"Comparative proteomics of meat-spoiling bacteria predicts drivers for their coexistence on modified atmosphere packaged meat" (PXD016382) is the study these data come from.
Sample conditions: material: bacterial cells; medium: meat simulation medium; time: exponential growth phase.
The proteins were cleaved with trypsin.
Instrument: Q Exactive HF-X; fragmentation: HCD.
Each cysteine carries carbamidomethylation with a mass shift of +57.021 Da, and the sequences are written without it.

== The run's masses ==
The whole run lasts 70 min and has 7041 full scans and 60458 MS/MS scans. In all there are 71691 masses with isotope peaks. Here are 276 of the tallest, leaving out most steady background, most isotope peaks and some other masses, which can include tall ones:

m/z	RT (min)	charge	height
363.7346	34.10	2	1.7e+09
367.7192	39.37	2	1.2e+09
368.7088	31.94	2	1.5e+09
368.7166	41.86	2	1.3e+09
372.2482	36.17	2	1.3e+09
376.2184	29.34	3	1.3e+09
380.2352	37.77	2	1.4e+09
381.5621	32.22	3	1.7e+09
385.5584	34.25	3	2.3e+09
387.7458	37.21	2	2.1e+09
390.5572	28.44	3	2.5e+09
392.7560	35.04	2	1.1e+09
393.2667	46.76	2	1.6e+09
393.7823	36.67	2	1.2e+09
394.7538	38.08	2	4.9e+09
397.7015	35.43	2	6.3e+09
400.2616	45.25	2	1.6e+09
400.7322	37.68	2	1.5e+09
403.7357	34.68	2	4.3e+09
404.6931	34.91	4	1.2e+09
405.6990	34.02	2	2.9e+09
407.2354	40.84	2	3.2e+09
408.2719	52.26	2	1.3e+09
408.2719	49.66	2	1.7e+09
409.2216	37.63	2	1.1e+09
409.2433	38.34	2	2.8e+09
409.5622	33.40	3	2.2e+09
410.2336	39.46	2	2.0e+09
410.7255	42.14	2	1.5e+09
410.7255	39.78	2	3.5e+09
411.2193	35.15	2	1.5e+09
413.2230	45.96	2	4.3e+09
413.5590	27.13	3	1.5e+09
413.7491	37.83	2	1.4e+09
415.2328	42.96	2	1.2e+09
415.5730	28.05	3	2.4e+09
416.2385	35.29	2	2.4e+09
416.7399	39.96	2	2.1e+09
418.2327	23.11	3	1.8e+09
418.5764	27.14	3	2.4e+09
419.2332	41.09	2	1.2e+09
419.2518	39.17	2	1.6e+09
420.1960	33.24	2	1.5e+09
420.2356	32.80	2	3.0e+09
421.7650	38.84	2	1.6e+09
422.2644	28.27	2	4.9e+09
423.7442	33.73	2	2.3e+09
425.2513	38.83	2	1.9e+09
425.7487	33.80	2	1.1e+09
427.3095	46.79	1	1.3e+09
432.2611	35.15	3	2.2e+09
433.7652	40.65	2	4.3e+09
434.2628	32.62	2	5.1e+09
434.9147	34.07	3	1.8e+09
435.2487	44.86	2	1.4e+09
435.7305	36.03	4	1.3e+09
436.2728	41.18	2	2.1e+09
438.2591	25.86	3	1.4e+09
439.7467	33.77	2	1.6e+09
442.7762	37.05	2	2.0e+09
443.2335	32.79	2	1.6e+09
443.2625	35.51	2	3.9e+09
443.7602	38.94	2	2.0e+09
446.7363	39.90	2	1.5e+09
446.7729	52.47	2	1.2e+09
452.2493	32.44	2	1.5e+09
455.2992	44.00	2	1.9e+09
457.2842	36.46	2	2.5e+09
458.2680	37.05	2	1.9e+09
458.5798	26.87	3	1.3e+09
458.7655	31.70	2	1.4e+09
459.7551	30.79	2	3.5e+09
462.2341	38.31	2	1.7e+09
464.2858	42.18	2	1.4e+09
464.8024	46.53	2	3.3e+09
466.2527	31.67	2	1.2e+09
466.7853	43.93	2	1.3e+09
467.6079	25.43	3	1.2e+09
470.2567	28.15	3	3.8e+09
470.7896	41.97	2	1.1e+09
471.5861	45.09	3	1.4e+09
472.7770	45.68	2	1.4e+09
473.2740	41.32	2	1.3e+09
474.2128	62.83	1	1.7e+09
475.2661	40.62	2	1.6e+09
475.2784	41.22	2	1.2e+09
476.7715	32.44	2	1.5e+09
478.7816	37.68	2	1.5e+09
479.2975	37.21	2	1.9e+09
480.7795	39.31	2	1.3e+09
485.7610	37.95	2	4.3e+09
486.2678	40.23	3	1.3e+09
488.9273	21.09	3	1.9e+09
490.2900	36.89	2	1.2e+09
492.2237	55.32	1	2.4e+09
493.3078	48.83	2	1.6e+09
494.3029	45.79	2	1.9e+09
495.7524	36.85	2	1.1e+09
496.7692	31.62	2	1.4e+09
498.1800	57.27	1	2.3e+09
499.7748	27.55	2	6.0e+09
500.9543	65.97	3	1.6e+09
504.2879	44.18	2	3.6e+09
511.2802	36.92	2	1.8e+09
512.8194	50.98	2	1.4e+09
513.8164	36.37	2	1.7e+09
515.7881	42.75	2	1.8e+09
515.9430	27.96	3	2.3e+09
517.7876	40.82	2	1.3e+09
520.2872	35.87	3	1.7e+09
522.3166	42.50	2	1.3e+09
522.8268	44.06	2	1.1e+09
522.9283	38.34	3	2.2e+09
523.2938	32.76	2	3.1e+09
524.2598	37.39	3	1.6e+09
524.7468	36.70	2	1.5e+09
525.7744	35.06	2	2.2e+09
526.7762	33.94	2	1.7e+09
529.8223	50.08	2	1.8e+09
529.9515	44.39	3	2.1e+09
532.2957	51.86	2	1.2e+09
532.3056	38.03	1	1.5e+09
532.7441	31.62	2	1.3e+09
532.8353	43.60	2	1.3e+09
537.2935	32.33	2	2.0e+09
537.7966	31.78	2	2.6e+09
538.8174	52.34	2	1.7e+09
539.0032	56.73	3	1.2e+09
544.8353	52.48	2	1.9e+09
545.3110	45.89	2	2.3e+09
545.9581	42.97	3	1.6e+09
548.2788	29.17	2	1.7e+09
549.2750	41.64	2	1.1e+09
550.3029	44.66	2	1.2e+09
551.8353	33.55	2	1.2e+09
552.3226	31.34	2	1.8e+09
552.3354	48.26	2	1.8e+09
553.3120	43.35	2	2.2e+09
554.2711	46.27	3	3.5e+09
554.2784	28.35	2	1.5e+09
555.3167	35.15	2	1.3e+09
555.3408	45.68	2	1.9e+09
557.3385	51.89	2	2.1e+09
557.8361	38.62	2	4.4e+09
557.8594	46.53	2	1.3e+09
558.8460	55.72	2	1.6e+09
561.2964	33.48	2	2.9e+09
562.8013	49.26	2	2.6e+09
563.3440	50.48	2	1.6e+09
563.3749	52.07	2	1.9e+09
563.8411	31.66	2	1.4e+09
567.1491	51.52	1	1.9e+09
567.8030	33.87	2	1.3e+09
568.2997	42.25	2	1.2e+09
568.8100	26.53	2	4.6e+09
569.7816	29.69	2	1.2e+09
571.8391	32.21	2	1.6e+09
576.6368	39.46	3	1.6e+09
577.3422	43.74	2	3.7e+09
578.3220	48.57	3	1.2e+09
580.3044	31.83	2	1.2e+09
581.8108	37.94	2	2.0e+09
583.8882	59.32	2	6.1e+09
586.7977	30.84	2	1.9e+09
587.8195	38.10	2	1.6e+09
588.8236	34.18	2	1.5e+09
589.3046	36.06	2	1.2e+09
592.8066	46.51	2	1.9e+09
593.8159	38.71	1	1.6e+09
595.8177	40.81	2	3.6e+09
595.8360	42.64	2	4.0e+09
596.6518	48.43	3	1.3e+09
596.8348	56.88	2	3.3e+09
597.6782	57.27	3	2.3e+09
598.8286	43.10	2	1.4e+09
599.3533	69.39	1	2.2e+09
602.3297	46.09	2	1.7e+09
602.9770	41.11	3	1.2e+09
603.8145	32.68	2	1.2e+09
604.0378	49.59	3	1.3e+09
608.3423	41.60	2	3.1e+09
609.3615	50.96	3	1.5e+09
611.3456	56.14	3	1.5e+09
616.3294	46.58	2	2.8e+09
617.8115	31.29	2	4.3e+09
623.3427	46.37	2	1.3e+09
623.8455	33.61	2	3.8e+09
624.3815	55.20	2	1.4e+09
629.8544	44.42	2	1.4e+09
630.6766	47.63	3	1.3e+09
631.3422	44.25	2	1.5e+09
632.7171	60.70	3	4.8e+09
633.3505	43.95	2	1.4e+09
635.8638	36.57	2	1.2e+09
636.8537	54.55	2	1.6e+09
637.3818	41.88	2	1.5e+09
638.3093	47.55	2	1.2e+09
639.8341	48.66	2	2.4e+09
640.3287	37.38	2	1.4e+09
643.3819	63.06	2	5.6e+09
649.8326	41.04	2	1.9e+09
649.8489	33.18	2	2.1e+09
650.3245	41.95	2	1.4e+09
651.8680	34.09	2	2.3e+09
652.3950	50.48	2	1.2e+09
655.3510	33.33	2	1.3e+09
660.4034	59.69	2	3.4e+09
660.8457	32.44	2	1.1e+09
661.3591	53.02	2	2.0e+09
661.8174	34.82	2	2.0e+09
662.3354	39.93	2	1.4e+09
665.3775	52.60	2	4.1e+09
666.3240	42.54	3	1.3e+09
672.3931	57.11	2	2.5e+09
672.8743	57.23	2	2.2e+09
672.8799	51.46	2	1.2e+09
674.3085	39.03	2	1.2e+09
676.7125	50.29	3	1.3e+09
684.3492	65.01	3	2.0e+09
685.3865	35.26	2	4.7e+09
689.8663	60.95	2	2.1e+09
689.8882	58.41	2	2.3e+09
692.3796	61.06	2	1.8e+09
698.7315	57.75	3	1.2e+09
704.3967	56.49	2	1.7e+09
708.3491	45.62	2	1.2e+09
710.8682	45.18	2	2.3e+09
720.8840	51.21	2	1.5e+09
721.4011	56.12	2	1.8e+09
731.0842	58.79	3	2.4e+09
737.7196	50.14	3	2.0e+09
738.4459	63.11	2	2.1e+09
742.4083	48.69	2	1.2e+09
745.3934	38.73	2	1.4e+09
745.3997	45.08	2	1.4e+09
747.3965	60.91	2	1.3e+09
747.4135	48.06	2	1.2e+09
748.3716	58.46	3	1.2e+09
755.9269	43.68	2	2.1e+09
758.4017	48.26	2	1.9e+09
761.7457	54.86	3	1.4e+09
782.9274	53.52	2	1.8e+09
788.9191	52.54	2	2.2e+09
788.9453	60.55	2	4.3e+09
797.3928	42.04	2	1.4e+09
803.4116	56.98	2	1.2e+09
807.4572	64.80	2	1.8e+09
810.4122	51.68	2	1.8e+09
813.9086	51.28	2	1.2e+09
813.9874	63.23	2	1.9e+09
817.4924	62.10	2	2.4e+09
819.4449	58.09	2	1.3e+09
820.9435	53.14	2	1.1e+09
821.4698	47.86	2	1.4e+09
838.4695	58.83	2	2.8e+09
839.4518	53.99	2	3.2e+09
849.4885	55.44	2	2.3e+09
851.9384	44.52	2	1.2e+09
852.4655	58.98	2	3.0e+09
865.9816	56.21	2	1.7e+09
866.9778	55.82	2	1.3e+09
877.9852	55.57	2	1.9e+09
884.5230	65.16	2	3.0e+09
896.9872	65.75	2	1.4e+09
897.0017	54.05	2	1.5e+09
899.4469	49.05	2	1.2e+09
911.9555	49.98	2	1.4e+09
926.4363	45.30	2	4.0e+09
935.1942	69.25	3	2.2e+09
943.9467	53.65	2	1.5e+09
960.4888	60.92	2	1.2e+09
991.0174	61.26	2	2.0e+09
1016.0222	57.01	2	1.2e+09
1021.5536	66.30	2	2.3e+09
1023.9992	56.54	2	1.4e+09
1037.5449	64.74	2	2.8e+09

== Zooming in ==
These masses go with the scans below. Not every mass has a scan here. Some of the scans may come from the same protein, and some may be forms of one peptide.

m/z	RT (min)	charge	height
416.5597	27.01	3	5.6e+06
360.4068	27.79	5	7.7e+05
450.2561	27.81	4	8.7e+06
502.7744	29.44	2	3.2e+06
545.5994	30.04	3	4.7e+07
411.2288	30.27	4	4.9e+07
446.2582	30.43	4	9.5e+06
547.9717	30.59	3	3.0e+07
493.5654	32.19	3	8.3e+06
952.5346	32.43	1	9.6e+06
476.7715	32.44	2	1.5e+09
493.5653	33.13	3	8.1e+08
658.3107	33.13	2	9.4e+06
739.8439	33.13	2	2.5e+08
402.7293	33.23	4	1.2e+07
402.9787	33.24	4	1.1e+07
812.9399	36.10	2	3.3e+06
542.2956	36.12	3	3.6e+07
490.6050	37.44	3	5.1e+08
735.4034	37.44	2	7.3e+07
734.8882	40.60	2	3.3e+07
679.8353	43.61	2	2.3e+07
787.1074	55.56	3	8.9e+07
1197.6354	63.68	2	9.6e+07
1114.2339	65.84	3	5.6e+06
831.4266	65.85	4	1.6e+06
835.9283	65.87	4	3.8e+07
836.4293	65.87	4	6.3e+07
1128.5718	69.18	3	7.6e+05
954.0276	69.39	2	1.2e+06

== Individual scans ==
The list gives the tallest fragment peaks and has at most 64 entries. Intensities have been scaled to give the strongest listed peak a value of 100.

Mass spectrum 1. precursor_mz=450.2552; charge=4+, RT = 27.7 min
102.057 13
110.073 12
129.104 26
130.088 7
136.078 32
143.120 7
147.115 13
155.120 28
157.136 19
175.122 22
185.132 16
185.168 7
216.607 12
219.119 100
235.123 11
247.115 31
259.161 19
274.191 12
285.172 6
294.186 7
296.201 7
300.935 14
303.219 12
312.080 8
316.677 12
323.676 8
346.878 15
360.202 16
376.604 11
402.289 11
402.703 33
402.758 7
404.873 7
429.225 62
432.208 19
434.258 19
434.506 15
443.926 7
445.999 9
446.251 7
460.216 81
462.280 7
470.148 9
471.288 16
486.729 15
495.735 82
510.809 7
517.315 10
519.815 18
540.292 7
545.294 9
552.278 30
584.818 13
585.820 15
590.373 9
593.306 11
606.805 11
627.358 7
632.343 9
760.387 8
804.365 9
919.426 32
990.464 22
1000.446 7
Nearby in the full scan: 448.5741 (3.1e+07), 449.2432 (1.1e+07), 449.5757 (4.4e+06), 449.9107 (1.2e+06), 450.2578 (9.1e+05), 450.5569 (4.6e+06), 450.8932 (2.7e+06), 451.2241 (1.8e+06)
Putative peptide: RQM[Oxidation]ITNPHTISSIKR
Assignment confidence: 99%
From: Chaperone protein DnaK (dnaK, A0A1D2KP24)
Peak annotations: 110.073 [imm(H)]; 175.122 [y1]; 216.607 [b3^2]; 285.172 [b2]; 303.219 [y2]; 323.676 [b5^2]; 346.878 [y9^3]; 402.758 [y7^2]; 429.225 [b7^2]; 432.208 [b3]; 434.258 [precursor-CH4SO^4]; 434.506 [precursor-CH4SO^4 M+1]; 445.999 [precursor-NH3^4]; 446.251 [precursor-NH3^4 M+1]; 462.280 [y8-H2O^2]; 471.288 [y8^2]; 510.809 [y9-H2O^2]; 519.815 [y9^2]; 545.294 [b4]; 590.373 [y5]; 627.358 [y11^2]; 760.387 [b6]

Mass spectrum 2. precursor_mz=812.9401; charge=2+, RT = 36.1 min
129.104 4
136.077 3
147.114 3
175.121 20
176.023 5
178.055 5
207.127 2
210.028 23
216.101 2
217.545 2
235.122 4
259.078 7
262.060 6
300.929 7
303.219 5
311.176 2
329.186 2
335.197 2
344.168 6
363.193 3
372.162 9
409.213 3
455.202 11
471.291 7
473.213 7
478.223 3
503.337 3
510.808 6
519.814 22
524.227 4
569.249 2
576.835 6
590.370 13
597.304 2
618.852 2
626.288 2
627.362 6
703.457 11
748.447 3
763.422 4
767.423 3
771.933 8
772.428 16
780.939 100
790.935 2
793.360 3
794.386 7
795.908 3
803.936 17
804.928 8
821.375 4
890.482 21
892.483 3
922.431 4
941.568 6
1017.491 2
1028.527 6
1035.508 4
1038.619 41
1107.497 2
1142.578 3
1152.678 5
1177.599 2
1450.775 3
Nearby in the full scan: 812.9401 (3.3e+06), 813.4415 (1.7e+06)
Against scan 1, this peptide measures about 173.13 Da lighter. The peaks in common include scan 1's y1, y2, y5, y8^2, y9^2 and y11^2. Moved by the same mass: that scan's b3 to 259.078 (b2 here), b4 to 372.162 (b3 here).
Putative peptide: [Gln->pyro-Glu]-QM[Oxidation]ITNPHTISSIKR
Assignment confidence: 99%
From: Chaperone protein DnaK (dnaK, A0A1D2KP24)
Peak annotations: 175.121 [y1]; 207.127 [internal PH-CO]; 216.101 [internal TN]; 235.122 [internal PH]; 259.078 [b2]; 303.219 [y2]; 311.176 [internal ITN-H2O]; 329.186 [internal ITN]; 344.168 [a3]; 372.162 [b3]; 409.213 [b4-CH4SO]; 455.202 [b4-H2O]; 471.291 [y8^2]; 473.213 [b4]; 503.337 [y4]; 510.808 [y9-H2O^2]; 519.814 [y9^2]; 569.249 [b5-H2O]; 576.835 [y10^2]; 590.370 [y5]; 618.852 [y11-NH3^2]; 627.362 [y11^2]; 703.457 [y6]; 780.939 [precursor-CH4SO^2]; 803.936 [precursor-H2O^2]; 821.375 [b7]; 941.568 [y8]; 1017.491 [b9-H2O]; 1035.508 [b9]; 1038.619 [y9]

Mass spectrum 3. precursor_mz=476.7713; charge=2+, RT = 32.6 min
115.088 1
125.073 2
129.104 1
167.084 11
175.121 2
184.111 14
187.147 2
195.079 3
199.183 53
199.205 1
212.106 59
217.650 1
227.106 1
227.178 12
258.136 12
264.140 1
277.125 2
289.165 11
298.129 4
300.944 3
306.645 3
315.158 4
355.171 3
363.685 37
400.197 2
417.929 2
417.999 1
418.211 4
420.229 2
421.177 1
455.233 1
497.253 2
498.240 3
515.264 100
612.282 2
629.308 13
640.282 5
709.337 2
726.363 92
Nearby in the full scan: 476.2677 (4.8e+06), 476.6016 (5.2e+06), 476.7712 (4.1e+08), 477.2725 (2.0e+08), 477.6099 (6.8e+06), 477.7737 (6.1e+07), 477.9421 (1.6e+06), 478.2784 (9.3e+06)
Putative peptide: IIPNPEGGR
Assignment confidence: 99%
From: Chaperone protein DnaK (dnaK, A0A1D2KP24)
Peak annotations: 175.121 [y1]; 184.111 [internal PN-CO]; 199.183 [a2]; 212.106 [internal PN]; 227.106 [internal PE]; 227.178 [b2]; 258.136 [y5^2]; 289.165 [y3]; 306.645 [y6-NH3^2]; 315.158 [y6^2]; 355.171 [y7-NH3^2]; 363.685 [y7^2]; 400.197 [y4-H2O]; 418.211 [y4]; 420.229 [y8^2]; 497.253 [y5-H2O]; 498.240 [y5-NH3]; 515.264 [y5]; 612.282 [y6-NH3]; 629.308 [y6]; 709.337 [y7-NH3]; 726.363 [y7]

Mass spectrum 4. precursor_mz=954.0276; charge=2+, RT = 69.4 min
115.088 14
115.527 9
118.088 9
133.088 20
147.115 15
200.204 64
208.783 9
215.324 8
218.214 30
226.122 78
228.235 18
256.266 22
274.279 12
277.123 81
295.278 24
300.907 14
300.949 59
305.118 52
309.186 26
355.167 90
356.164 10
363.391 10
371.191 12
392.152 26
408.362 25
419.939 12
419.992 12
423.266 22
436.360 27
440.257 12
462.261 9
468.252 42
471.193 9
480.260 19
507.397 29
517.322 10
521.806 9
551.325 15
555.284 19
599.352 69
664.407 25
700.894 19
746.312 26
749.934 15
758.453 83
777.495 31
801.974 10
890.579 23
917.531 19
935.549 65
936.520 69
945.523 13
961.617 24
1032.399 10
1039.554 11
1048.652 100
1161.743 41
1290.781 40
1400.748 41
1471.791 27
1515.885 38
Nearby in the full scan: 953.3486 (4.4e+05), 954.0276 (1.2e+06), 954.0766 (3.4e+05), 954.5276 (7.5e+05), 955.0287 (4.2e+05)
Putative peptide: [Delta:H(2)C(2)]-DYSPQEISAIILQYLK
Assignment confidence: 85%
From: Chaperone protein DnaK (dnaK, A0A1D2KP24)
Peak annotations: 147.115 [y1]; 277.123 [a2]; 305.118 [b2]; 355.167 [internal PQE]; 392.152 [b3]; 423.266 [y3]; 468.252 [internal PQEI]; 471.193 [b4-H2O]; 551.325 [y4]; 555.284 [internal PQEIS]; 664.407 [y5]; 746.312 [b6]; 749.934 [y13-NH3^2]; 758.453 [y13^2]; 777.495 [y6]; 801.974 [y14^2]; 890.579 [y7]; 945.523 [precursor-NH3^2]; 961.617 [y8]; 1048.652 [y9]; 1161.743 [y10]; 1290.781 [y11]; 1515.885 [y13]

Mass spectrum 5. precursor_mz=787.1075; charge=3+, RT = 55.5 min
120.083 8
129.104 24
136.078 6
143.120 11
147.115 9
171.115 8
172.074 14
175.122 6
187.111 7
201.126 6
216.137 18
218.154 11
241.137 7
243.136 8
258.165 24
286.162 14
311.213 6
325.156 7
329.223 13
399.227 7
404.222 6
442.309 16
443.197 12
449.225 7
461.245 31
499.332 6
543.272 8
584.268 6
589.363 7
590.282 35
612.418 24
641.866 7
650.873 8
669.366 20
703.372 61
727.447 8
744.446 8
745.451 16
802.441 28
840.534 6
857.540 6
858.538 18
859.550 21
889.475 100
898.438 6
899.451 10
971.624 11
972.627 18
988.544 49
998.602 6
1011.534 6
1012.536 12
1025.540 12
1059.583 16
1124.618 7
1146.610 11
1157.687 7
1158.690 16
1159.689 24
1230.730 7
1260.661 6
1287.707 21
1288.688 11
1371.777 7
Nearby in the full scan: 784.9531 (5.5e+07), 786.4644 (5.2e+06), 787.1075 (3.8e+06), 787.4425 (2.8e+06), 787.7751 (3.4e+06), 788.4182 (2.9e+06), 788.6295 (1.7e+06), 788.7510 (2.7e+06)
Putative peptide: SKIIGIDLGTTNSAVSVLEGGEAK
Assignment confidence: 99%
From: Chaperone protein DnaK (dnaK, A0A1D2KP24)
Peak annotations: 129.104 [y1-H2O]; 143.120 [internal IG-CO]; 147.115 [y1]; 171.115 [internal IG]; 187.111 [internal VS]; 201.126 [y2-NH3]; 216.137 [b2]; 218.154 [y2]; 243.136 [internal LE]; 311.213 [b3-H2O]; 329.223 [b3]; 399.227 [internal IGID]; 404.222 [y4]; 442.309 [b4]; 461.245 [y5]; 499.332 [b5]; 590.282 [y6]; 612.418 [b6]; 641.866 [b13-H2O^2]; 650.873 [b13^2]; 703.372 [y7]; 727.447 [b7]; 802.441 [y8]; 840.534 [b8]; 889.475 [y9]; 988.544 [y10]; 998.602 [b10]; 1059.583 [y11]; 1146.610 [y12]; 1260.661 [y13]; 1371.777 [b14]

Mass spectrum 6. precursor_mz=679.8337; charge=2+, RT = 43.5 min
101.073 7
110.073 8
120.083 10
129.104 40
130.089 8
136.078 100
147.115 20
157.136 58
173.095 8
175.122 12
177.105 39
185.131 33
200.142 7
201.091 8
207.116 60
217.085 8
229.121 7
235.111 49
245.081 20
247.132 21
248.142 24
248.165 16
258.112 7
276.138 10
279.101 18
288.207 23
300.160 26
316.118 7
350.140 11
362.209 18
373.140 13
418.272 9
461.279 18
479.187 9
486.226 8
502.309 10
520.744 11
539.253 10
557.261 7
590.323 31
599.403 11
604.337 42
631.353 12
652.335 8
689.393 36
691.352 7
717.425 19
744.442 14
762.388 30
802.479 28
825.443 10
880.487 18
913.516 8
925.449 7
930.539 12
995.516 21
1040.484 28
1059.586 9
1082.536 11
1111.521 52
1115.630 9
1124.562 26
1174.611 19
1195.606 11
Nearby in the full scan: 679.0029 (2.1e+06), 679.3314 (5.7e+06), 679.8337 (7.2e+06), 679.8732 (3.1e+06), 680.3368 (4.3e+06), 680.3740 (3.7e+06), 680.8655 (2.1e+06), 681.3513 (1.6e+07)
Putative peptide: YAEDYLGEAVTK
Assignment confidence: 99%
From: Chaperone protein DnaK (dnaK, A0A1D2KP24)
Peak annotations: 129.104 [y1-H2O]; 130.089 [y1-NH3]; 136.078 [imm(Y)]; 147.115 [y1]; 207.116 [a2]; 235.111 [b2]; 248.165 [y2]; 258.112 [internal GEA]; 300.160 [internal LGE]; 316.118 [internal AED]; 418.272 [y4]; 479.187 [b4]; 604.337 [y6]; 717.425 [y7]; 880.487 [y8]; 995.516 [y9]; 1111.521 [b10]; 1124.562 [y10]; 1195.606 [y11]

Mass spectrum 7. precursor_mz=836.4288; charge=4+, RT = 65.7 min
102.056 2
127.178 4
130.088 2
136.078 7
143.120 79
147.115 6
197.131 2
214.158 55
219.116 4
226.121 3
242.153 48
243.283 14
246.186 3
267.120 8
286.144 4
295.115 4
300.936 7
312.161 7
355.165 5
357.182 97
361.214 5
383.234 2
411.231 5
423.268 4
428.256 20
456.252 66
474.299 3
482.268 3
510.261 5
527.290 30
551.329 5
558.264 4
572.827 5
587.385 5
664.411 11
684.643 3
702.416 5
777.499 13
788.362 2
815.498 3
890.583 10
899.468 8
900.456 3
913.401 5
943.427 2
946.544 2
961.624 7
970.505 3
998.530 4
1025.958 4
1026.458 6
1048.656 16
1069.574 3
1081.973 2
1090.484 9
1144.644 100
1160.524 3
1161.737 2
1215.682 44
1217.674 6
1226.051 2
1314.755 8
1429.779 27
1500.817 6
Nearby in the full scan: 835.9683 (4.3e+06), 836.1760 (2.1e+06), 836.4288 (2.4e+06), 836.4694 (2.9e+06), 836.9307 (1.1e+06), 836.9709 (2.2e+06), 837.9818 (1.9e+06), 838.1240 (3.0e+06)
Putative peptide: YMGTDHVENIDGKDYSPQEISAIILQYLK at M+2
Assignment confidence: 90%
From: Chaperone protein DnaK (dnaK, A0A1D2KP24)
Peak annotations: 102.056 [imm(E)]; 130.088 [y1-NH3]; 136.078 [imm(Y)]; 147.115 [y1]; 267.120 [a2]; 295.115 [b2]; 423.268 [y3]; 551.329 [y4]; 664.411 [y5]; 777.499 [y6]; 788.362 [b14^2]; 890.583 [y7]; 913.401 [b16^2]; 961.624 [y8]; 1025.958 [b18^2]; 1026.458 [b18^2 M+1]; 1048.656 [y9]; 1081.973 [b19-NH3^2]; 1090.484 [b19^2]; 1160.524 [b10]; 1161.737 [y10]; 1226.051 [b22^2]

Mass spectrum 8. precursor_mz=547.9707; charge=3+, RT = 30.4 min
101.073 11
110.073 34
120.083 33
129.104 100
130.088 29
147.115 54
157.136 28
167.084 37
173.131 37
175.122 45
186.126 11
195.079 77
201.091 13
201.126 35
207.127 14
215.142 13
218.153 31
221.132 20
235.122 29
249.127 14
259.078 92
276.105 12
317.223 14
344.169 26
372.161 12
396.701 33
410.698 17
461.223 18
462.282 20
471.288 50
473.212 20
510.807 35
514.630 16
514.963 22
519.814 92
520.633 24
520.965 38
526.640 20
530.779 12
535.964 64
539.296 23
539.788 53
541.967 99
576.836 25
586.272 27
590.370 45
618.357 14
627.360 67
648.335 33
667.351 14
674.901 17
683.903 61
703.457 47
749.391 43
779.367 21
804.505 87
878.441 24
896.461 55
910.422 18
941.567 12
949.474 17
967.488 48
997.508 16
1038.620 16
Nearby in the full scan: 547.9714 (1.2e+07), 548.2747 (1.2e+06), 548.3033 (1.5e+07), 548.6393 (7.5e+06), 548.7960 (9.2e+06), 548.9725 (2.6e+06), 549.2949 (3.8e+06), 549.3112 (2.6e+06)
Relative to scan 2, the neutral mass is about 17.02 Da heavier. Shared peaks include that scan's y5, y6, y8, y8^2, y9, y9^2, y10^2 and y11^2. Shifted by that mass: scan 2's b2 to 276.105.
Putative peptide: QM[Oxidation]ITNPHTISSIKR
Assignment confidence: 99%
From: Chaperone protein DnaK (dnaK, A0A1D2KP24)
Peak annotations: 101.073 [a1]; 110.073 [imm(H)]; 173.131 [internal IS-CO]; 175.122 [y1]; 201.126 [internal IS]; 207.127 [internal PH-CO]; 215.142 [internal IT]; 235.122 [internal PH]; 259.078 [b2-NH3]; 276.105 [b2]; 372.161 [b3-NH3]; 410.698 [b7-H2O^2]; 461.223 [b8-H2O^2]; 462.282 [y8-H2O^2]; 471.288 [y8^2]; 473.212 [b4-NH3]; 510.807 [y9-H2O^2]; 519.814 [y9^2]; 526.640 [precursor-CH4SO^3]; 541.967 [precursor-H2O^3]; 576.836 [y10^2]; 586.272 [b5-H2O]; 590.370 [y5]; 618.357 [y11-H2O^2]; 627.360 [y11^2]; 674.901 [y12-H2O^2]; 683.903 [y12^2]; 703.457 [y6]; 804.505 [y7]; 941.567 [y8]; 1038.620 [y9]
Further peaks fit a co-eluting peptide: KGTDTFEVAK/2 at m/z 548.30, with 147.115 [y1]; 186.126 [b2]; 218.153 [y2]; 317.223 [y3]; 779.367 [b7]; 878.441 [b8]; 949.474 [b9]; 967.488 [y9]

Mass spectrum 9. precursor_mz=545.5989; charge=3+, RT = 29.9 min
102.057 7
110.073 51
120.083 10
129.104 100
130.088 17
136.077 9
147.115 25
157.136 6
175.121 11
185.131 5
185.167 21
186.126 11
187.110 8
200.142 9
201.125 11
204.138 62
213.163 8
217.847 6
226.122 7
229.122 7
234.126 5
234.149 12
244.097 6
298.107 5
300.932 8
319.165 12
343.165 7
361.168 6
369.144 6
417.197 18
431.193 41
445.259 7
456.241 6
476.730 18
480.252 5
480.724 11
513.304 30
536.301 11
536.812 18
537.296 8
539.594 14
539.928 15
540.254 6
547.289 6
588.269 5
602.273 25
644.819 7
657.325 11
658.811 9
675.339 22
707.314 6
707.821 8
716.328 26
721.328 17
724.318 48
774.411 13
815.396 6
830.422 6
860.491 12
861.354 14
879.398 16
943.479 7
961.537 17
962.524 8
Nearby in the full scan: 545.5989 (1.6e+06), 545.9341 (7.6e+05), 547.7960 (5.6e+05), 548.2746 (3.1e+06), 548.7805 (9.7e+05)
Putative peptide: RYMGTDHVENIDGK
Assignment confidence: 99%
From: Chaperone protein DnaK (dnaK, A0A1D2KP24)
Peak annotations: 102.057 [imm(E)]; 110.073 [imm(H)]; 129.104 [y1-H2O]; 130.088 [y1-NH3]; 136.077 [imm(Y)]; 147.115 [y1]; 186.126 [y2-H2O]; 187.110 [y2-NH3]; 201.125 [internal VE-CO]; 204.138 [y2]; 229.122 [internal VE]; 244.097 [internal EN]; 319.165 [y3]; 343.165 [internal VEN]; 431.193 [b7^2]; 456.241 [y8^2]; 480.724 [b8^2]; 539.594 [precursor-H2O^3]; 539.928 [precursor-NH3^3]; 602.273 [b10^2]; 657.325 [y6-H2O]; 658.811 [b11^2]; 675.339 [y6]; 707.314 [b12-H2O^2]; 707.821 [b12-NH3^2]; 716.328 [b12^2]; 724.318 [b6]; 774.411 [y7]

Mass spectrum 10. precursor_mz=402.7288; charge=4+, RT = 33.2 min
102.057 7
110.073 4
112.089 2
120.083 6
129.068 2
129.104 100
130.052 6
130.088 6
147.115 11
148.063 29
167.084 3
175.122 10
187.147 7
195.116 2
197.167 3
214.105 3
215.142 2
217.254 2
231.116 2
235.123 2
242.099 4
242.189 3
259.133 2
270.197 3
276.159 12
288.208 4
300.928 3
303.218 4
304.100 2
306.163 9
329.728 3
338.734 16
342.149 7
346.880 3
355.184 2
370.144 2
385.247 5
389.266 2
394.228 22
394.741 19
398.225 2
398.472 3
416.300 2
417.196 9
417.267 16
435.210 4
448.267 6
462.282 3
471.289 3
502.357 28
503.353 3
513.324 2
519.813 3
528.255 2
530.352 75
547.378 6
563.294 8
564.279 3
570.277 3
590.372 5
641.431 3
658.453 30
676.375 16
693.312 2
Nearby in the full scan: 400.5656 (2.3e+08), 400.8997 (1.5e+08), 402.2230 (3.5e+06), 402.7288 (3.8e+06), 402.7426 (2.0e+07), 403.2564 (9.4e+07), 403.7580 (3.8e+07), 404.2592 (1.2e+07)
Putative peptide: QMIT[Dehydrated]NPHTISSIKR
Assignment confidence: 30%
Competing matches: QMITNPHT[Dehydrated]ISSIKR - 5%
From: Chaperone protein DnaK (dnaK, A0A1D2KP24), if the peptide is right
Peak annotations (first sequence): 110.073 [imm(H)]; 112.089 [imm(R-NH3)]; 175.122 [y1]; 242.099 [b2-H2O]; 303.218 [y2]; 346.880 [y9^3]; 355.184 [b3-H2O]; 398.225 [precursor-H2O^4]; 398.472 [precursor-NH3^4]; 416.300 [y3]; 462.282 [y8-H2O^2]; 471.289 [y8^2]; 519.813 [y9^2]; 570.277 [b5]; 590.372 [y5]

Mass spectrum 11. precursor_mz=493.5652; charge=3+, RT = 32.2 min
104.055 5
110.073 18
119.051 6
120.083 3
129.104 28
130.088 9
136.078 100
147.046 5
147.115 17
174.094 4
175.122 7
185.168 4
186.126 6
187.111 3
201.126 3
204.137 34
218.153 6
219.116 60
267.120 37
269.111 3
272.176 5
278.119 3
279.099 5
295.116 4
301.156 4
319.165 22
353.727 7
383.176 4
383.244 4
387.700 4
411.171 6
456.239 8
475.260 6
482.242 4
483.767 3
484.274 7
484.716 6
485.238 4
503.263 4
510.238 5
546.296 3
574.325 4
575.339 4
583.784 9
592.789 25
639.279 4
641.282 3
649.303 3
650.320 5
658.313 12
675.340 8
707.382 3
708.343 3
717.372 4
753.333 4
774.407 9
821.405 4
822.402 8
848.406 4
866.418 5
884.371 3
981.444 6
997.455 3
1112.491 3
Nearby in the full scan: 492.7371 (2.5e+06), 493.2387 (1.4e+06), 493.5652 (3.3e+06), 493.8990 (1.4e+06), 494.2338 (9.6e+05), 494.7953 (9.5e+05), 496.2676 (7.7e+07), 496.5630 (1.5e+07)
Relative to scan 9, this peptide measures about 156.10 Da lighter. Recurring here: that scan's y1, y2, y3, y6, y7 and y8^2.
Putative peptide: YMGTDHVENIDGK
Assignment confidence: 99%
From: Chaperone protein DnaK (dnaK, A0A1D2KP24)
Peak annotations: 104.055 [imm(M)]; 110.073 [imm(H)]; 129.104 [y1-H2O]; 130.088 [y1-NH3]; 136.078 [imm(Y)]; 147.115 [y1]; 186.126 [y2-H2O]; 187.111 [y2-NH3]; 204.137 [y2]; 267.120 [a2]; 295.116 [b2]; 301.156 [y3-H2O]; 319.165 [y3]; 411.171 [internal GTDH]; 456.239 [y8^2]; 546.296 [y5]; 583.784 [y11-H2O^2]; 592.789 [y11^2]; 649.303 [y12-H2O^2]; 658.313 [y12^2]; 675.340 [y6]; 774.407 [y7]

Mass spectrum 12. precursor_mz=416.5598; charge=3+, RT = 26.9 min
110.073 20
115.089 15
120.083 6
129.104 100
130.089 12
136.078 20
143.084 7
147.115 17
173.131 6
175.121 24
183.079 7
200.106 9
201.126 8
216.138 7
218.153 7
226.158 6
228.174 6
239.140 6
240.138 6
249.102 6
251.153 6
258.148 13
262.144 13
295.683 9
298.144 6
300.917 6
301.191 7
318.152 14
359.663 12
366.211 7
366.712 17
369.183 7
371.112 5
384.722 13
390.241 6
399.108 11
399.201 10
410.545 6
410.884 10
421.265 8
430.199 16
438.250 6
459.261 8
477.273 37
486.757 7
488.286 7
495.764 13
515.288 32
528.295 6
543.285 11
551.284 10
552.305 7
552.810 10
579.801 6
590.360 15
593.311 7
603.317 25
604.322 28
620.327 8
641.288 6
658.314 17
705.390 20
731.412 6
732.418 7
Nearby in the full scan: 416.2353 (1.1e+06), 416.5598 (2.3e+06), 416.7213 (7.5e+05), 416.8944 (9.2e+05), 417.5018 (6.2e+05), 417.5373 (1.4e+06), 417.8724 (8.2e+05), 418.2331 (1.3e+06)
Putative peptide: KEN[Deamidated]GIDLSKDK
Assignment confidence: 98%
From: Chaperone protein DnaK (dnaK, A0A1D2KP24)
Peak annotations: 129.104 [y1-H2O]; 130.089 [y1-NH3]; 147.115 [y1]; 239.140 [y4^2]; 240.138 [b2-H2O]; 258.148 [b2]; 262.144 [y2]; 295.683 [y5^2]; 390.241 [y3]; 410.884 [precursor-NH3^3]; 430.199 [b4]; 438.250 [y8^2]; 459.261 [y4-H2O]; 477.273 [y4]; 486.757 [y9-H2O^2]; 495.764 [y9^2]; 515.288 [a5]; 543.285 [b5]; 551.284 [b10^2]; 590.360 [y5]; 641.288 [b6-NH3]; 658.314 [b6]; 705.390 [y6]

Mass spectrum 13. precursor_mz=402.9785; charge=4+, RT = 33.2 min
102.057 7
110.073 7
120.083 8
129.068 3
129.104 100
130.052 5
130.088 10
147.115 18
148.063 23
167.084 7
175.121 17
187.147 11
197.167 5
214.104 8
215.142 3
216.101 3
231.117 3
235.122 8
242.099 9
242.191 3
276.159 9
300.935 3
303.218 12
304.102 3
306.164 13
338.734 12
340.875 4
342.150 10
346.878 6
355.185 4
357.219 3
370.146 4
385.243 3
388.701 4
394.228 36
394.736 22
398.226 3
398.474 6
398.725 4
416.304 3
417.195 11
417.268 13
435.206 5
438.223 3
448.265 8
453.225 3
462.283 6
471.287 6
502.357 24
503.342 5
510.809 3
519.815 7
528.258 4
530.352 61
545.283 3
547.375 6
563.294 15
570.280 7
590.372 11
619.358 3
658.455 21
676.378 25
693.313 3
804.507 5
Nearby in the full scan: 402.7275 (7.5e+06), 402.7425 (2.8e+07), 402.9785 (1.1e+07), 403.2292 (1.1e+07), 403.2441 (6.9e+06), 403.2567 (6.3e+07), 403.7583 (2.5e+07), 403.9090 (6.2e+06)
Compared with scan 2, this peptide measures about 15.98 Da lighter. The peaks in common include scan 2's y1, y2, y4, y5, y8^2 and y9^2.
Putative peptide: [Gln->pyro-Glu]-QMITNPHTISSIKR
Assignment confidence: 90%
From: Chaperone protein DnaK (dnaK, A0A1D2KP24)
Peak annotations: 110.073 [imm(H)]; 175.121 [y1]; 303.218 [y2]; 346.878 [y9^3]; 398.474 [precursor-H2O^4]; 398.725 [precursor-H2O^4 M+1]; 416.304 [y3]; 462.283 [y8-H2O^2]; 471.287 [y8^2]; 503.342 [y4]; 510.809 [y9-H2O^2]; 519.815 [y9^2]; 590.372 [y5]; 804.507 [y7]
Further peaks fit a co-eluting peptide: KLDMGIK/2 at m/z 402.74, with 147.115 [y1]; 242.191 [b2]; 357.219 [b3]; 448.265 [y4]; 545.283 [b5]; 563.294 [y5]; 676.378 [y6]

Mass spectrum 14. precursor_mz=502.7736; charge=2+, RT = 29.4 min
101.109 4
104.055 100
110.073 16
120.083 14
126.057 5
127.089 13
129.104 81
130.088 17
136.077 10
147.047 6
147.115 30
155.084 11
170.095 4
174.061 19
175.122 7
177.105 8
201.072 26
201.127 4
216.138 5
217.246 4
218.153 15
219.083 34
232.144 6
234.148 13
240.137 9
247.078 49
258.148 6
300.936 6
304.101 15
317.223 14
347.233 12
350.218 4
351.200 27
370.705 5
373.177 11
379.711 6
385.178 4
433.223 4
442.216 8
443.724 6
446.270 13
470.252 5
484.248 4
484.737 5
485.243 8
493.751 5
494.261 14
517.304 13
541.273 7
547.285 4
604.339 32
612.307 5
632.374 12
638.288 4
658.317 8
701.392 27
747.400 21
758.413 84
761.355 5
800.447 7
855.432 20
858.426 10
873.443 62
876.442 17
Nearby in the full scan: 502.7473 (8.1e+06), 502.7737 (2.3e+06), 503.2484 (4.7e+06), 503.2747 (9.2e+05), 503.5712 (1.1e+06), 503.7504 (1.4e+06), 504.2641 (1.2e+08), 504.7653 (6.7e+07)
Against scan 12, the neutral mass is about 243.12 Da lighter. The peaks in common include that scan's b2, b6 and y1. Shifted by that mass: scan 12's y4 to 234.148 (y2 here), y5 to 347.233 (y3 here).
Putative peptide: KEN[Deamidated]GIDLSK
Assignment confidence: 99%
From: Chaperone protein DnaK (dnaK, A0A1D2KP24)
Peak annotations: 101.109 [a1]; 129.104 [y1-H2O]; 130.088 [y1-NH3]; 147.115 [y1]; 216.138 [y2-H2O]; 234.148 [y2]; 240.137 [b2-H2O]; 258.148 [b2]; 347.233 [y3]; 373.177 [b3]; 494.261 [precursor-NH3^2]; 632.374 [y6]; 658.317 [b6]; 747.400 [y7]; 858.426 [b8]; 876.442 [y8]

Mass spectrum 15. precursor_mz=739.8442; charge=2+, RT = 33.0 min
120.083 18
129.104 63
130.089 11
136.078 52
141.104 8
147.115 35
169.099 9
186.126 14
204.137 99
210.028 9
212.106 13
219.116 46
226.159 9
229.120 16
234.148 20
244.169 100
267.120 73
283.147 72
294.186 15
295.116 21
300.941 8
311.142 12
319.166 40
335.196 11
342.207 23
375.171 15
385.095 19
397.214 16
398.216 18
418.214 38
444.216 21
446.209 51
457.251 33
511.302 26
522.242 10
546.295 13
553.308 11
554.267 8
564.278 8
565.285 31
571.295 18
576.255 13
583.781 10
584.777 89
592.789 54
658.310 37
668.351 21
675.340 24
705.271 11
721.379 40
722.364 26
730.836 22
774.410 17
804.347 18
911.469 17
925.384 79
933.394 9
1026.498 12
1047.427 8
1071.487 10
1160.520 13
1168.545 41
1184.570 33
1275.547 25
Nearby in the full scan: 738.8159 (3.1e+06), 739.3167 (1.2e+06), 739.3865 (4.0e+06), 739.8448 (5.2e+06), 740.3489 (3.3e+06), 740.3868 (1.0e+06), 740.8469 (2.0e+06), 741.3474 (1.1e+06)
The same neutral mass as scan 11, in a different charge state. Recurring here: scan 11's y1, y2, y3, y5, y6, y7, y11^2 and y12^2.
Putative peptide: YMGTDHVENIDGK
Assignment confidence: 99%
From: Chaperone protein DnaK (dnaK, A0A1D2KP24)
Peak annotations: 129.104 [y1-H2O]; 130.089 [y1-NH3]; 136.078 [imm(Y)]; 147.115 [y1]; 186.126 [y2-H2O]; 204.137 [y2]; 267.120 [a2]; 295.116 [b2]; 319.166 [y3]; 546.295 [y5]; 564.278 [y10^2]; 583.781 [y11-H2O^2]; 592.789 [y11^2]; 658.310 [y12^2]; 675.340 [y6]; 705.271 [b6]; 730.836 [precursor-H2O^2]; 774.410 [y7]; 804.347 [b7]; 911.469 [y8]; 933.394 [b8]; 1026.498 [y9]; 1047.427 [b9]; 1160.520 [b10]; 1184.570 [y11]; 1275.547 [b11]

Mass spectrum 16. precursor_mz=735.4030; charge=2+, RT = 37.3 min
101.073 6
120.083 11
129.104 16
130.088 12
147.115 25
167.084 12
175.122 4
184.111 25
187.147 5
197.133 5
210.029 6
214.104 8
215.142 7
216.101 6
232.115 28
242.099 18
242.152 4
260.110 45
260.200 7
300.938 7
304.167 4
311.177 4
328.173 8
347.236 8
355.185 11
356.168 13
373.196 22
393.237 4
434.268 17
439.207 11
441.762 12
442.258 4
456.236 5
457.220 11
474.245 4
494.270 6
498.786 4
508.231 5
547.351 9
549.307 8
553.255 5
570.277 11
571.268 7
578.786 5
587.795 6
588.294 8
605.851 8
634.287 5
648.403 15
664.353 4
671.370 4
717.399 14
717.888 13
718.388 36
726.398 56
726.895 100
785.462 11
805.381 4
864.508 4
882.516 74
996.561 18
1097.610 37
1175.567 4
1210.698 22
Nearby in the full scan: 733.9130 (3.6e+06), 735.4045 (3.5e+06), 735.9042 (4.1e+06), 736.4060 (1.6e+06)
Putative peptide: QMITNPHTISSIK
Assignment confidence: 99%
From: Chaperone protein DnaK (dnaK, A0A1D2KP24)
Peak annotations: 101.073 [a1]; 129.104 [y1-H2O]; 130.088 [y1-NH3]; 147.115 [y1]; 187.147 [internal IT-CO]; 197.133 [internal IT-H2O]; 215.142 [internal IT]; 216.101 [internal TN]; 232.115 [a2]; 242.099 [b2-H2O]; 260.110 [b2]; 260.200 [y2]; 347.236 [y3]; 355.185 [b3-H2O]; 356.168 [b3-NH3]; 373.196 [b3]; 393.237 [y7^2]; 434.268 [y4]; 441.762 [y8^2]; 456.236 [b4-H2O]; 457.220 [b4-NH3]; 474.245 [b4]; 498.786 [y9^2]; 547.351 [y5]; 549.307 [y10^2]; 570.277 [b5-H2O]; 571.268 [b5-NH3]; 588.294 [b5]; 605.851 [y11^2]; 648.403 [y6]; 671.370 [y12^2]; 726.398 [precursor-H2O^2]; 726.895 [precursor-NH3^2]; 785.462 [y7]; 805.381 [b7-NH3]; 864.508 [y8-H2O]; 882.516 [y8]; 996.561 [y9]; 1097.610 [y10]; 1210.698 [y11]

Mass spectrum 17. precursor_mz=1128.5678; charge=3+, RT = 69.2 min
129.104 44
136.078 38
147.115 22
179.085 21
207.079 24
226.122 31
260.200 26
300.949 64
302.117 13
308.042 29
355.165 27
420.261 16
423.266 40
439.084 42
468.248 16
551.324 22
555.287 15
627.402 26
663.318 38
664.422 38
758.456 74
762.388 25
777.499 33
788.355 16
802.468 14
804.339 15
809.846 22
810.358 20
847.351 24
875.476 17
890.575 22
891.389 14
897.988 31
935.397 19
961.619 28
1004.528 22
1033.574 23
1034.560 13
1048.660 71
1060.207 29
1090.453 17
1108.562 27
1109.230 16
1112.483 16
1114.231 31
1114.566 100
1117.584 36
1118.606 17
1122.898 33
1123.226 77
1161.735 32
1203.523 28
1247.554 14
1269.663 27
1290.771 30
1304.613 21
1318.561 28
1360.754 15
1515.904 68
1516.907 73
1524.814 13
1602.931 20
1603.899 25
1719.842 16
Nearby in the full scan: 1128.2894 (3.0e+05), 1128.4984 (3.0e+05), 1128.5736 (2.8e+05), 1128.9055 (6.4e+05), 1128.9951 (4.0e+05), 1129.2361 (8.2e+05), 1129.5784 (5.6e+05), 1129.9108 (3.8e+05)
Relative to scan 4, this peptide measures about 1476.64 Da heavier. Shared peaks include that scan's y6, y7, y8, y9, y10, y11, y13 and y13^2.
Putative peptide: [Carbamyl]-YMGTDHVENIDGKDYSPQEISAIILQYLK
Assignment confidence: 60%
From: Chaperone protein DnaK (dnaK, A0A1D2KP24), if the peptide is right
Peak annotations: 129.104 [y1-H2O]; 136.078 [imm(Y)]; 147.115 [y1]; 179.085 [a1]; 207.079 [b1]; 260.200 [y2]; 355.165 [internal PQE]; 423.266 [y3]; 468.248 [internal PQEI]; 551.324 [y4]; 555.287 [internal PQEIS]; 664.422 [y5]; 758.456 [y13^2]; 777.499 [y6]; 809.846 [b14^2]; 847.351 [b7]; 890.575 [y7]; 891.389 [b15^2]; 961.619 [y8]; 1033.574 [y18^2]; 1048.660 [y9]; 1090.453 [b9]; 1122.898 [precursor-NH3^3]; 1123.226 [precursor-NH3^3 M+1]; 1161.735 [y10]; 1203.523 [b10]; 1247.554 [b22^2]; 1290.771 [y11]; 1318.561 [b11]; 1515.904 [y13]; 1516.907 [y13 M+1]; 1602.931 [y14]

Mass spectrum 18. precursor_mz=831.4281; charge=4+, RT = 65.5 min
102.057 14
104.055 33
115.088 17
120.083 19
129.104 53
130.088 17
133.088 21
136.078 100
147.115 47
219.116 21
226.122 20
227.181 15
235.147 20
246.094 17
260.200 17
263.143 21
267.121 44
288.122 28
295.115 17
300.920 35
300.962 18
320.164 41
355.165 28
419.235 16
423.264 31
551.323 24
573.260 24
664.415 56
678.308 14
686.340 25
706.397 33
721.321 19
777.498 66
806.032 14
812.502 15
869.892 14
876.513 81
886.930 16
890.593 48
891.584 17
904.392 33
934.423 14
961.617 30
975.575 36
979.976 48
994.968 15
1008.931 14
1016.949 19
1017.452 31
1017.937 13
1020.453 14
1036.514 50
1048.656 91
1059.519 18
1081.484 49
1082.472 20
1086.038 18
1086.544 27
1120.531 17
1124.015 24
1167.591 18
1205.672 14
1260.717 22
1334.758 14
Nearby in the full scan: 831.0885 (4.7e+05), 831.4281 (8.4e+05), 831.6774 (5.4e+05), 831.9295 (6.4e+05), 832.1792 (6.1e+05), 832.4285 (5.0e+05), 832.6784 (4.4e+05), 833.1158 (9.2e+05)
Putative peptide: YMGTDHVENIDGKDYS[Dehydrated]PQEISAIILQYLK
Assignment confidence: 10%
Competing matches: YMGTD[Dehydrated]HVENIDGKDYSPQEISAIILQYLK - 5%; YMGTDHVENID[Dehydrated]GKDYSPQEISAIILQYLK - 5%; YMGTDHVENIDGKD[Dehydrated]YSPQEISAIILQYLK - 5%
From: Chaperone protein DnaK (dnaK, A0A1D2KP24), if the peptide is right
Peak annotations (first sequence): 102.057 [imm(E)]; 104.055 [imm(M)]; 129.104 [y1-H2O]; 130.088 [y1-NH3]; 136.078 [imm(Y)]; 147.115 [y1]; 260.200 [y2]; 267.121 [a2]; 295.115 [b2]; 355.165 [internal PQE]; 423.264 [y3]; 551.323 [y4]; 664.415 [y5]; 678.308 [b18^3]; 721.321 [b19^3]; 777.498 [y6]; 869.892 [b15^2]; 890.593 [y7]; 904.392 [b16^2]; 961.617 [y8]; 1016.949 [b18^2]; 1017.452 [b18^2 M+1]; 1048.656 [y9]; 1059.519 [b28^3]; 1081.484 [b19^2]

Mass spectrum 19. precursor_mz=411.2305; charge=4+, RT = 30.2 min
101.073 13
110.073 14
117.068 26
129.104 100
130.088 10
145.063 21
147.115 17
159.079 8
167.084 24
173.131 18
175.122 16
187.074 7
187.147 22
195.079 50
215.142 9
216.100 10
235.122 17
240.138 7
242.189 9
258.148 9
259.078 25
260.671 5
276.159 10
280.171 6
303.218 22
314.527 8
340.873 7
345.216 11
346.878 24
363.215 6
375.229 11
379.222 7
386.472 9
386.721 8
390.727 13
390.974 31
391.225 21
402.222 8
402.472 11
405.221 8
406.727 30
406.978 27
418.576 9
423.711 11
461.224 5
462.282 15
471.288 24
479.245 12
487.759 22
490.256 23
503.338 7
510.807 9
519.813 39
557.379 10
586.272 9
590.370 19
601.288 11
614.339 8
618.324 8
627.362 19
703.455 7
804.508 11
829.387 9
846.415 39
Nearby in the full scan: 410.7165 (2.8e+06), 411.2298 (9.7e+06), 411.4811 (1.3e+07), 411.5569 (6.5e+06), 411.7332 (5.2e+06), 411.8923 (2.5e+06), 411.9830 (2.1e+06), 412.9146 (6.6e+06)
Same neutral mass as scan 8, at another charge and at about the same time. Shared peaks include scan 8's y1, y5, y6, y7, y8^2, y9^2 and y11^2.
Putative peptide: QM[Oxidation]ITNPHTISSIKR
Assignment confidence: 99%
From: Chaperone protein DnaK (dnaK, A0A1D2KP24)
Peak annotations: 101.073 [a1]; 110.073 [imm(H)]; 175.122 [y1]; 259.078 [b2-NH3]; 303.218 [y2]; 314.527 [y8^3]; 346.878 [y9^3]; 406.727 [precursor-H2O^4]; 406.978 [precursor-H2O^4 M+1]; 418.576 [y11^3]; 461.224 [b8-H2O^2]; 462.282 [y8-H2O^2]; 471.288 [y8^2]; 503.338 [y4]; 510.807 [y9-H2O^2]; 519.813 [y9^2]; 586.272 [b5-H2O]; 590.370 [y5]; 627.362 [y11^2]; 703.455 [y6]; 804.508 [y7]

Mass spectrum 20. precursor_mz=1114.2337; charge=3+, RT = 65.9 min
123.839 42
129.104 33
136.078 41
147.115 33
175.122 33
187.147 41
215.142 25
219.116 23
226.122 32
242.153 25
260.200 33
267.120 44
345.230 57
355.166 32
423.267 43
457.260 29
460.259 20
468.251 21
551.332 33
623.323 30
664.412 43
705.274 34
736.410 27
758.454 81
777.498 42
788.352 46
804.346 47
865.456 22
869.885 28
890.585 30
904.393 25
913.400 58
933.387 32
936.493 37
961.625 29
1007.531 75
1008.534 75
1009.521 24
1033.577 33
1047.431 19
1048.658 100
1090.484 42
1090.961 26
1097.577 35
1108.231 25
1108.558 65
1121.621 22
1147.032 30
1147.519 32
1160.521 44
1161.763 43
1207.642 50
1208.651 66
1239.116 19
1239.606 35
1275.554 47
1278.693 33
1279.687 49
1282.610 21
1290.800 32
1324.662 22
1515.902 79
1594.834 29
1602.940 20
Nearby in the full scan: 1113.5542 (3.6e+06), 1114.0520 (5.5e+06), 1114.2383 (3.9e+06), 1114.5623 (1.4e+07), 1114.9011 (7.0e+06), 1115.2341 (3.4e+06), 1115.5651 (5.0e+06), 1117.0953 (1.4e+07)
Compared with scan 15, the neutral mass is about 1862.01 Da heavier. Recurring here: scan 15's b6, b7, b8, b9, b10, b11 and y1.
Putative peptide: YMGTDHVENIDGKDYSPQEISAIILQYLK
Assignment confidence: 99%
From: Chaperone protein DnaK (dnaK, A0A1D2KP24)
Peak annotations: 129.104 [y1-H2O]; 136.078 [imm(Y)]; 147.115 [y1]; 226.122 [internal PQ]; 242.153 [internal LQ]; 260.200 [y2]; 267.120 [a2]; 355.166 [internal PQE]; 423.267 [y3]; 468.251 [internal PQEI]; 551.332 [y4]; 664.412 [y5]; 705.274 [b6]; 758.454 [y13^2]; 777.498 [y6]; 788.352 [b14^2]; 804.346 [b7]; 869.885 [b15^2]; 890.585 [y7]; 904.393 [b16-H2O^2]; 913.400 [b16^2]; 933.387 [b8]; 961.625 [y8]; 1033.577 [y18^2]; 1047.431 [b9]; 1048.658 [y9]; 1090.484 [b19^2]; 1108.231 [precursor-H2O^3]; 1108.558 [precursor-NH3^3]; 1147.032 [b20^2]; 1160.521 [b10]; 1275.554 [b11]; 1282.610 [b23^2]; 1515.902 [y13]; 1602.940 [y14]

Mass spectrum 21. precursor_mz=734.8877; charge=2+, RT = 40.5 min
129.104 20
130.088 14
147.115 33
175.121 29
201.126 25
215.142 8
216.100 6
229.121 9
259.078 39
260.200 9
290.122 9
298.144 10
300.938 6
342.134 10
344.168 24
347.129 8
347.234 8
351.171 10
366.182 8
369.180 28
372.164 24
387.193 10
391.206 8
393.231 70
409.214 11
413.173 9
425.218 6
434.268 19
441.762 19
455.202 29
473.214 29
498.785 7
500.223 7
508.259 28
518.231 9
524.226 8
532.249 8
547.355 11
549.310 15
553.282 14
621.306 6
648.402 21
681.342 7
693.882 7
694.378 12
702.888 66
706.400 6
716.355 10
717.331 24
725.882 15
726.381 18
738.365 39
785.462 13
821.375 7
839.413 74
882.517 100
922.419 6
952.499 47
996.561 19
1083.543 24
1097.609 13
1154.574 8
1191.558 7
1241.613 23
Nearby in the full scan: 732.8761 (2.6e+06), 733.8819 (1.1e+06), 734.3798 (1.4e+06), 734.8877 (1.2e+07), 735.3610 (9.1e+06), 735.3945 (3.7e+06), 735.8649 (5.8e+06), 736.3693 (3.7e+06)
Relative to scan 2, the neutral mass is about 156.10 Da lighter. Recurring here: that scan's b2, b3, b4 and b7. Moved by the same mass: scan 2's y2 to 147.115 (y1 here), y4 to 347.234 (y3 here), y5 to 434.268 (y4 here), y6 to 547.355 (y5 here), y8 to 785.462 (y7 here).
Putative peptide: [Gln->pyro-Glu]-QM[Oxidation]ITNPHTISSIK
Assignment confidence: 99%
From: Chaperone protein DnaK (dnaK, A0A1D2KP24)
Peak annotations: 129.104 [y1-H2O]; 130.088 [y1-NH3]; 147.115 [y1]; 201.126 [internal IS]; 215.142 [internal IT]; 216.100 [internal TN]; 259.078 [b2]; 260.200 [y2]; 344.168 [a3]; 347.234 [y3]; 372.164 [b3]; 393.231 [y7^2]; 409.214 [b4-CH4SO]; 434.268 [y4]; 441.762 [y8^2]; 455.202 [b4-H2O]; 473.214 [b4]; 498.785 [y9^2]; 547.355 [y5]; 549.310 [y10^2]; 648.402 [y6]; 702.888 [precursor-CH4SO^2]; 725.882 [precursor-H2O^2]; 726.381 [precursor-NH3^2]; 785.462 [y7]; 821.375 [b7]; 882.517 [y8]; 922.419 [b8]; 996.561 [y9]; 1097.609 [y10]; 1191.558 [b11-H2O]
Further peaks fit a co-eluting peptide: EVSAMITGQGAYSR/2 at m/z 735.36, with 175.121 [y1]; 229.121 [b2]; 387.193 [b4]; 425.218 [y3]; 553.282 [y5]; 681.342 [y6]; 738.365 [y7]; 839.413 [y8]; 952.499 [y9]; 1083.543 [y10]; 1154.574 [y11]; 1241.613 [y12]

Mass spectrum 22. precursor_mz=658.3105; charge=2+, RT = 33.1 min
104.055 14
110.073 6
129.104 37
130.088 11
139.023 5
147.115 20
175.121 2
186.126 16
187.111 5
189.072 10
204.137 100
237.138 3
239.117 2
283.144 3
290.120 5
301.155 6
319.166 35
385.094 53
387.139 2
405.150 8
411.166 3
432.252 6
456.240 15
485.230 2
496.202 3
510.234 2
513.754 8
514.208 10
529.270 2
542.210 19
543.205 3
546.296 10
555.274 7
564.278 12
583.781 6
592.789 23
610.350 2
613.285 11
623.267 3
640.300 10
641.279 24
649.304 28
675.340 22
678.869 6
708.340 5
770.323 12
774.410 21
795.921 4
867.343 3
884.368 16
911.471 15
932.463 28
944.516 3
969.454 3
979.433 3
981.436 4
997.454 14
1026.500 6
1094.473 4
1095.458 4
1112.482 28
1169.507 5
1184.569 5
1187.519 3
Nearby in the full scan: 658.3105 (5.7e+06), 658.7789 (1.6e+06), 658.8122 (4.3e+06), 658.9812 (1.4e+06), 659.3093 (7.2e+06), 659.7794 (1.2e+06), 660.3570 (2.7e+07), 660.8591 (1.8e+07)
Compared with scan 11, the neutral mass is about 163.07 Da lighter. Shared peaks include that scan's y1, y2, y3, y5, y6, y7, y8^2 and y11^2.
Putative peptide: MGTDHVENIDGK
Assignment confidence: 99%
From: Chaperone protein DnaK (dnaK, A0A1D2KP24)
Peak annotations: 104.055 [imm(M)]; 110.073 [imm(H)]; 129.104 [y1-H2O]; 130.088 [y1-NH3]; 147.115 [y1]; 186.126 [y2-H2O]; 187.111 [y2-NH3]; 189.072 [b2]; 204.137 [y2]; 237.138 [internal HV]; 290.120 [b3]; 301.155 [y3-H2O]; 319.166 [y3]; 387.139 [b4-H2O]; 405.150 [b4]; 411.166 [internal GTDH]; 432.252 [y4]; 456.240 [y8^2]; 513.754 [y9^2]; 529.270 [y5-NH3]; 542.210 [b5]; 546.296 [y5]; 555.274 [y10-H2O^2]; 564.278 [y10^2]; 583.781 [y11-H2O^2]; 592.789 [y11^2]; 613.285 [a6]; 623.267 [b6-H2O]; 641.279 [b6]; 649.304 [precursor-H2O^2]; 675.340 [y6]; 770.323 [b7]; 774.410 [y7]; 867.343 [b8-NH3]; 884.368 [b8]; 911.471 [y8]; 969.454 [a9]; 997.454 [b9]; 1026.500 [y9]; 1094.473 [b10-H2O]; 1095.458 [b10-NH3]; 1112.482 [b10]; 1169.507 [b11]; 1184.569 [y11]

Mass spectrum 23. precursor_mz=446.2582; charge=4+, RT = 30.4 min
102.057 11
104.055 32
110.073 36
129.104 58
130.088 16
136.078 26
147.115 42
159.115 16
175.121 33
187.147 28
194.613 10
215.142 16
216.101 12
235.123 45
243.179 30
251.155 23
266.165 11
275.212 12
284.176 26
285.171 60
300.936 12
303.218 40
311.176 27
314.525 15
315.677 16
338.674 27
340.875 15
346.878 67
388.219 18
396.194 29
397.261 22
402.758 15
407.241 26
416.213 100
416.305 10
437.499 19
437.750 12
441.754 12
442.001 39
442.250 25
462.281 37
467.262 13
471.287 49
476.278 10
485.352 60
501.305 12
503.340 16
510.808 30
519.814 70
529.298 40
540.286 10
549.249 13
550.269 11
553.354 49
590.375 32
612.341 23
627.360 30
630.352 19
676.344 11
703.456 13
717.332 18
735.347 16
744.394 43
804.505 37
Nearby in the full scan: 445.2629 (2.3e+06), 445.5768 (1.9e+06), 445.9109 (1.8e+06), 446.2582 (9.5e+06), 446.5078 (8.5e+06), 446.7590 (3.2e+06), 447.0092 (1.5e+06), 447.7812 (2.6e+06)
Compared with scan 1, the neutral mass is about 15.99 Da lighter. Recurring here: scan 1's y1, y2, y5, y7^2, y8^2, y9^2, y9^3 and y11^2. Moved by the same mass, divided by the ion's charge: scan 1's b3 to 416.213, b4 to 529.298, b5^2 to 315.677, b6 to 744.394.
Putative peptide: RQMITNPHTISSIKR
Assignment confidence: 99%
From: Chaperone protein DnaK (dnaK, A0A1D2KP24)
Peak annotations: 104.055 [imm(M)]; 110.073 [imm(H)]; 175.121 [y1]; 187.147 [internal IT-CO]; 215.142 [internal IT]; 216.101 [internal TN]; 235.123 [internal PH]; 285.171 [b2]; 303.218 [y2]; 314.525 [y8^3]; 315.677 [b5^2]; 346.878 [y9^3]; 388.219 [a3]; 402.758 [y7^2]; 416.213 [b3]; 416.305 [y3]; 441.754 [precursor-H2O^4]; 442.001 [precursor-NH3^4]; 442.250 [precursor-NH3^4 M+1]; 462.281 [y8-H2O^2]; 471.287 [y8^2]; 501.305 [a4]; 503.340 [y4]; 510.808 [y9-H2O^2]; 519.814 [y9^2]; 529.298 [b4]; 540.286 [b9^2]; 590.375 [y5]; 612.341 [b5-H2O]; 627.360 [y11^2]; 630.352 [b5]; 703.456 [y6]; 744.394 [b6]; 804.505 [y7]

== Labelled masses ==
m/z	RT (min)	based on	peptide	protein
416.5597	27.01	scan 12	KEN[Deamidated]GIDLSKDK	dnaK
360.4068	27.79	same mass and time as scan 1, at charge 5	RQM[Oxidation]ITNPHTISSIKR	dnaK
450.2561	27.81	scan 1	RQM[Oxidation]ITNPHTISSIKR	dnaK
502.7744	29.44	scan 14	KEN[Deamidated]GIDLSK	dnaK
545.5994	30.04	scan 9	RYMGTDHVENIDGK	dnaK
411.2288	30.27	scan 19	QM[Oxidation]ITNPHTISSIKR	dnaK
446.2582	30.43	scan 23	RQMITNPHTISSIKR	dnaK
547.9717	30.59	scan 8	QM[Oxidation]ITNPHTISSIKR	dnaK
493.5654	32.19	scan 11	YMGTDHVENIDGK	dnaK
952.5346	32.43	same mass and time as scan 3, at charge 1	IIPNPEGGR	dnaK
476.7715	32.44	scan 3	IIPNPEGGR	dnaK
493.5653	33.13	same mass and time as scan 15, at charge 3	YMGTDHVENIDGK	dnaK
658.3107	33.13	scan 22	MGTDHVENIDGK	dnaK
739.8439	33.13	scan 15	YMGTDHVENIDGK	dnaK
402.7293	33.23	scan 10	QMIT[Dehydrated]NPHTISSIKR (only a guess)	dnaK, if the peptide is right
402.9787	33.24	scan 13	[Gln->pyro-Glu]-QMITNPHTISSIKR	dnaK
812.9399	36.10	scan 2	[Gln->pyro-Glu]-QM[Oxidation]ITNPHTISSIKR	dnaK
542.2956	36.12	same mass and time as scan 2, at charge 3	[Gln->pyro-Glu]-QM[Oxidation]ITNPHTISSIKR	dnaK
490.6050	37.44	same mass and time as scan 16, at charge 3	QMITNPHTISSIK	dnaK
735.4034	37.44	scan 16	QMITNPHTISSIK	dnaK
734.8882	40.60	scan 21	[Gln->pyro-Glu]-QM[Oxidation]ITNPHTISSIK	dnaK
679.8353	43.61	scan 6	YAEDYLGEAVTK	dnaK
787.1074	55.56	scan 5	SKIIGIDLGTTNSAVSVLEGGEAK	dnaK
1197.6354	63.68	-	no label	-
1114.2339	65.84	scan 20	YMGTDHVENIDGKDYSPQEISAIILQYLK	dnaK
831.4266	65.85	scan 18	YMGTDHVENIDGKDYS[Dehydrated]PQEISAIILQYLK (only a guess)	dnaK, if the peptide is right
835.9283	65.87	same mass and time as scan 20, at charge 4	YMGTDHVENIDGKDYSPQEISAIILQYLK	dnaK
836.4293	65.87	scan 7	YMGTDHVENIDGKDYSPQEISAIILQYLK at M+2	dnaK
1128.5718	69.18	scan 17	[Carbamyl]-YMGTDHVENIDGKDYSPQEISAIILQYLK (uncertain)	dnaK, if the peptide is right
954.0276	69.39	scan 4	[Delta:H(2)C(2)]-DYSPQEISAIILQYLK	dnaK

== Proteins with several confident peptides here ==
- Scans 1, 2, 3, 4, 5, 6, 7, 8, 9, 11, 12, 13, 14, 15, 16, 19, 20, 21, 22 and 23: 13 peptides of Chaperone protein DnaK (dnaK, A0A1D2KP24). These scans cover residues 2-34, 55-98, 100-111 and 216-226 of its 612 residues. Scans 10, 17 and 18 may belong here too.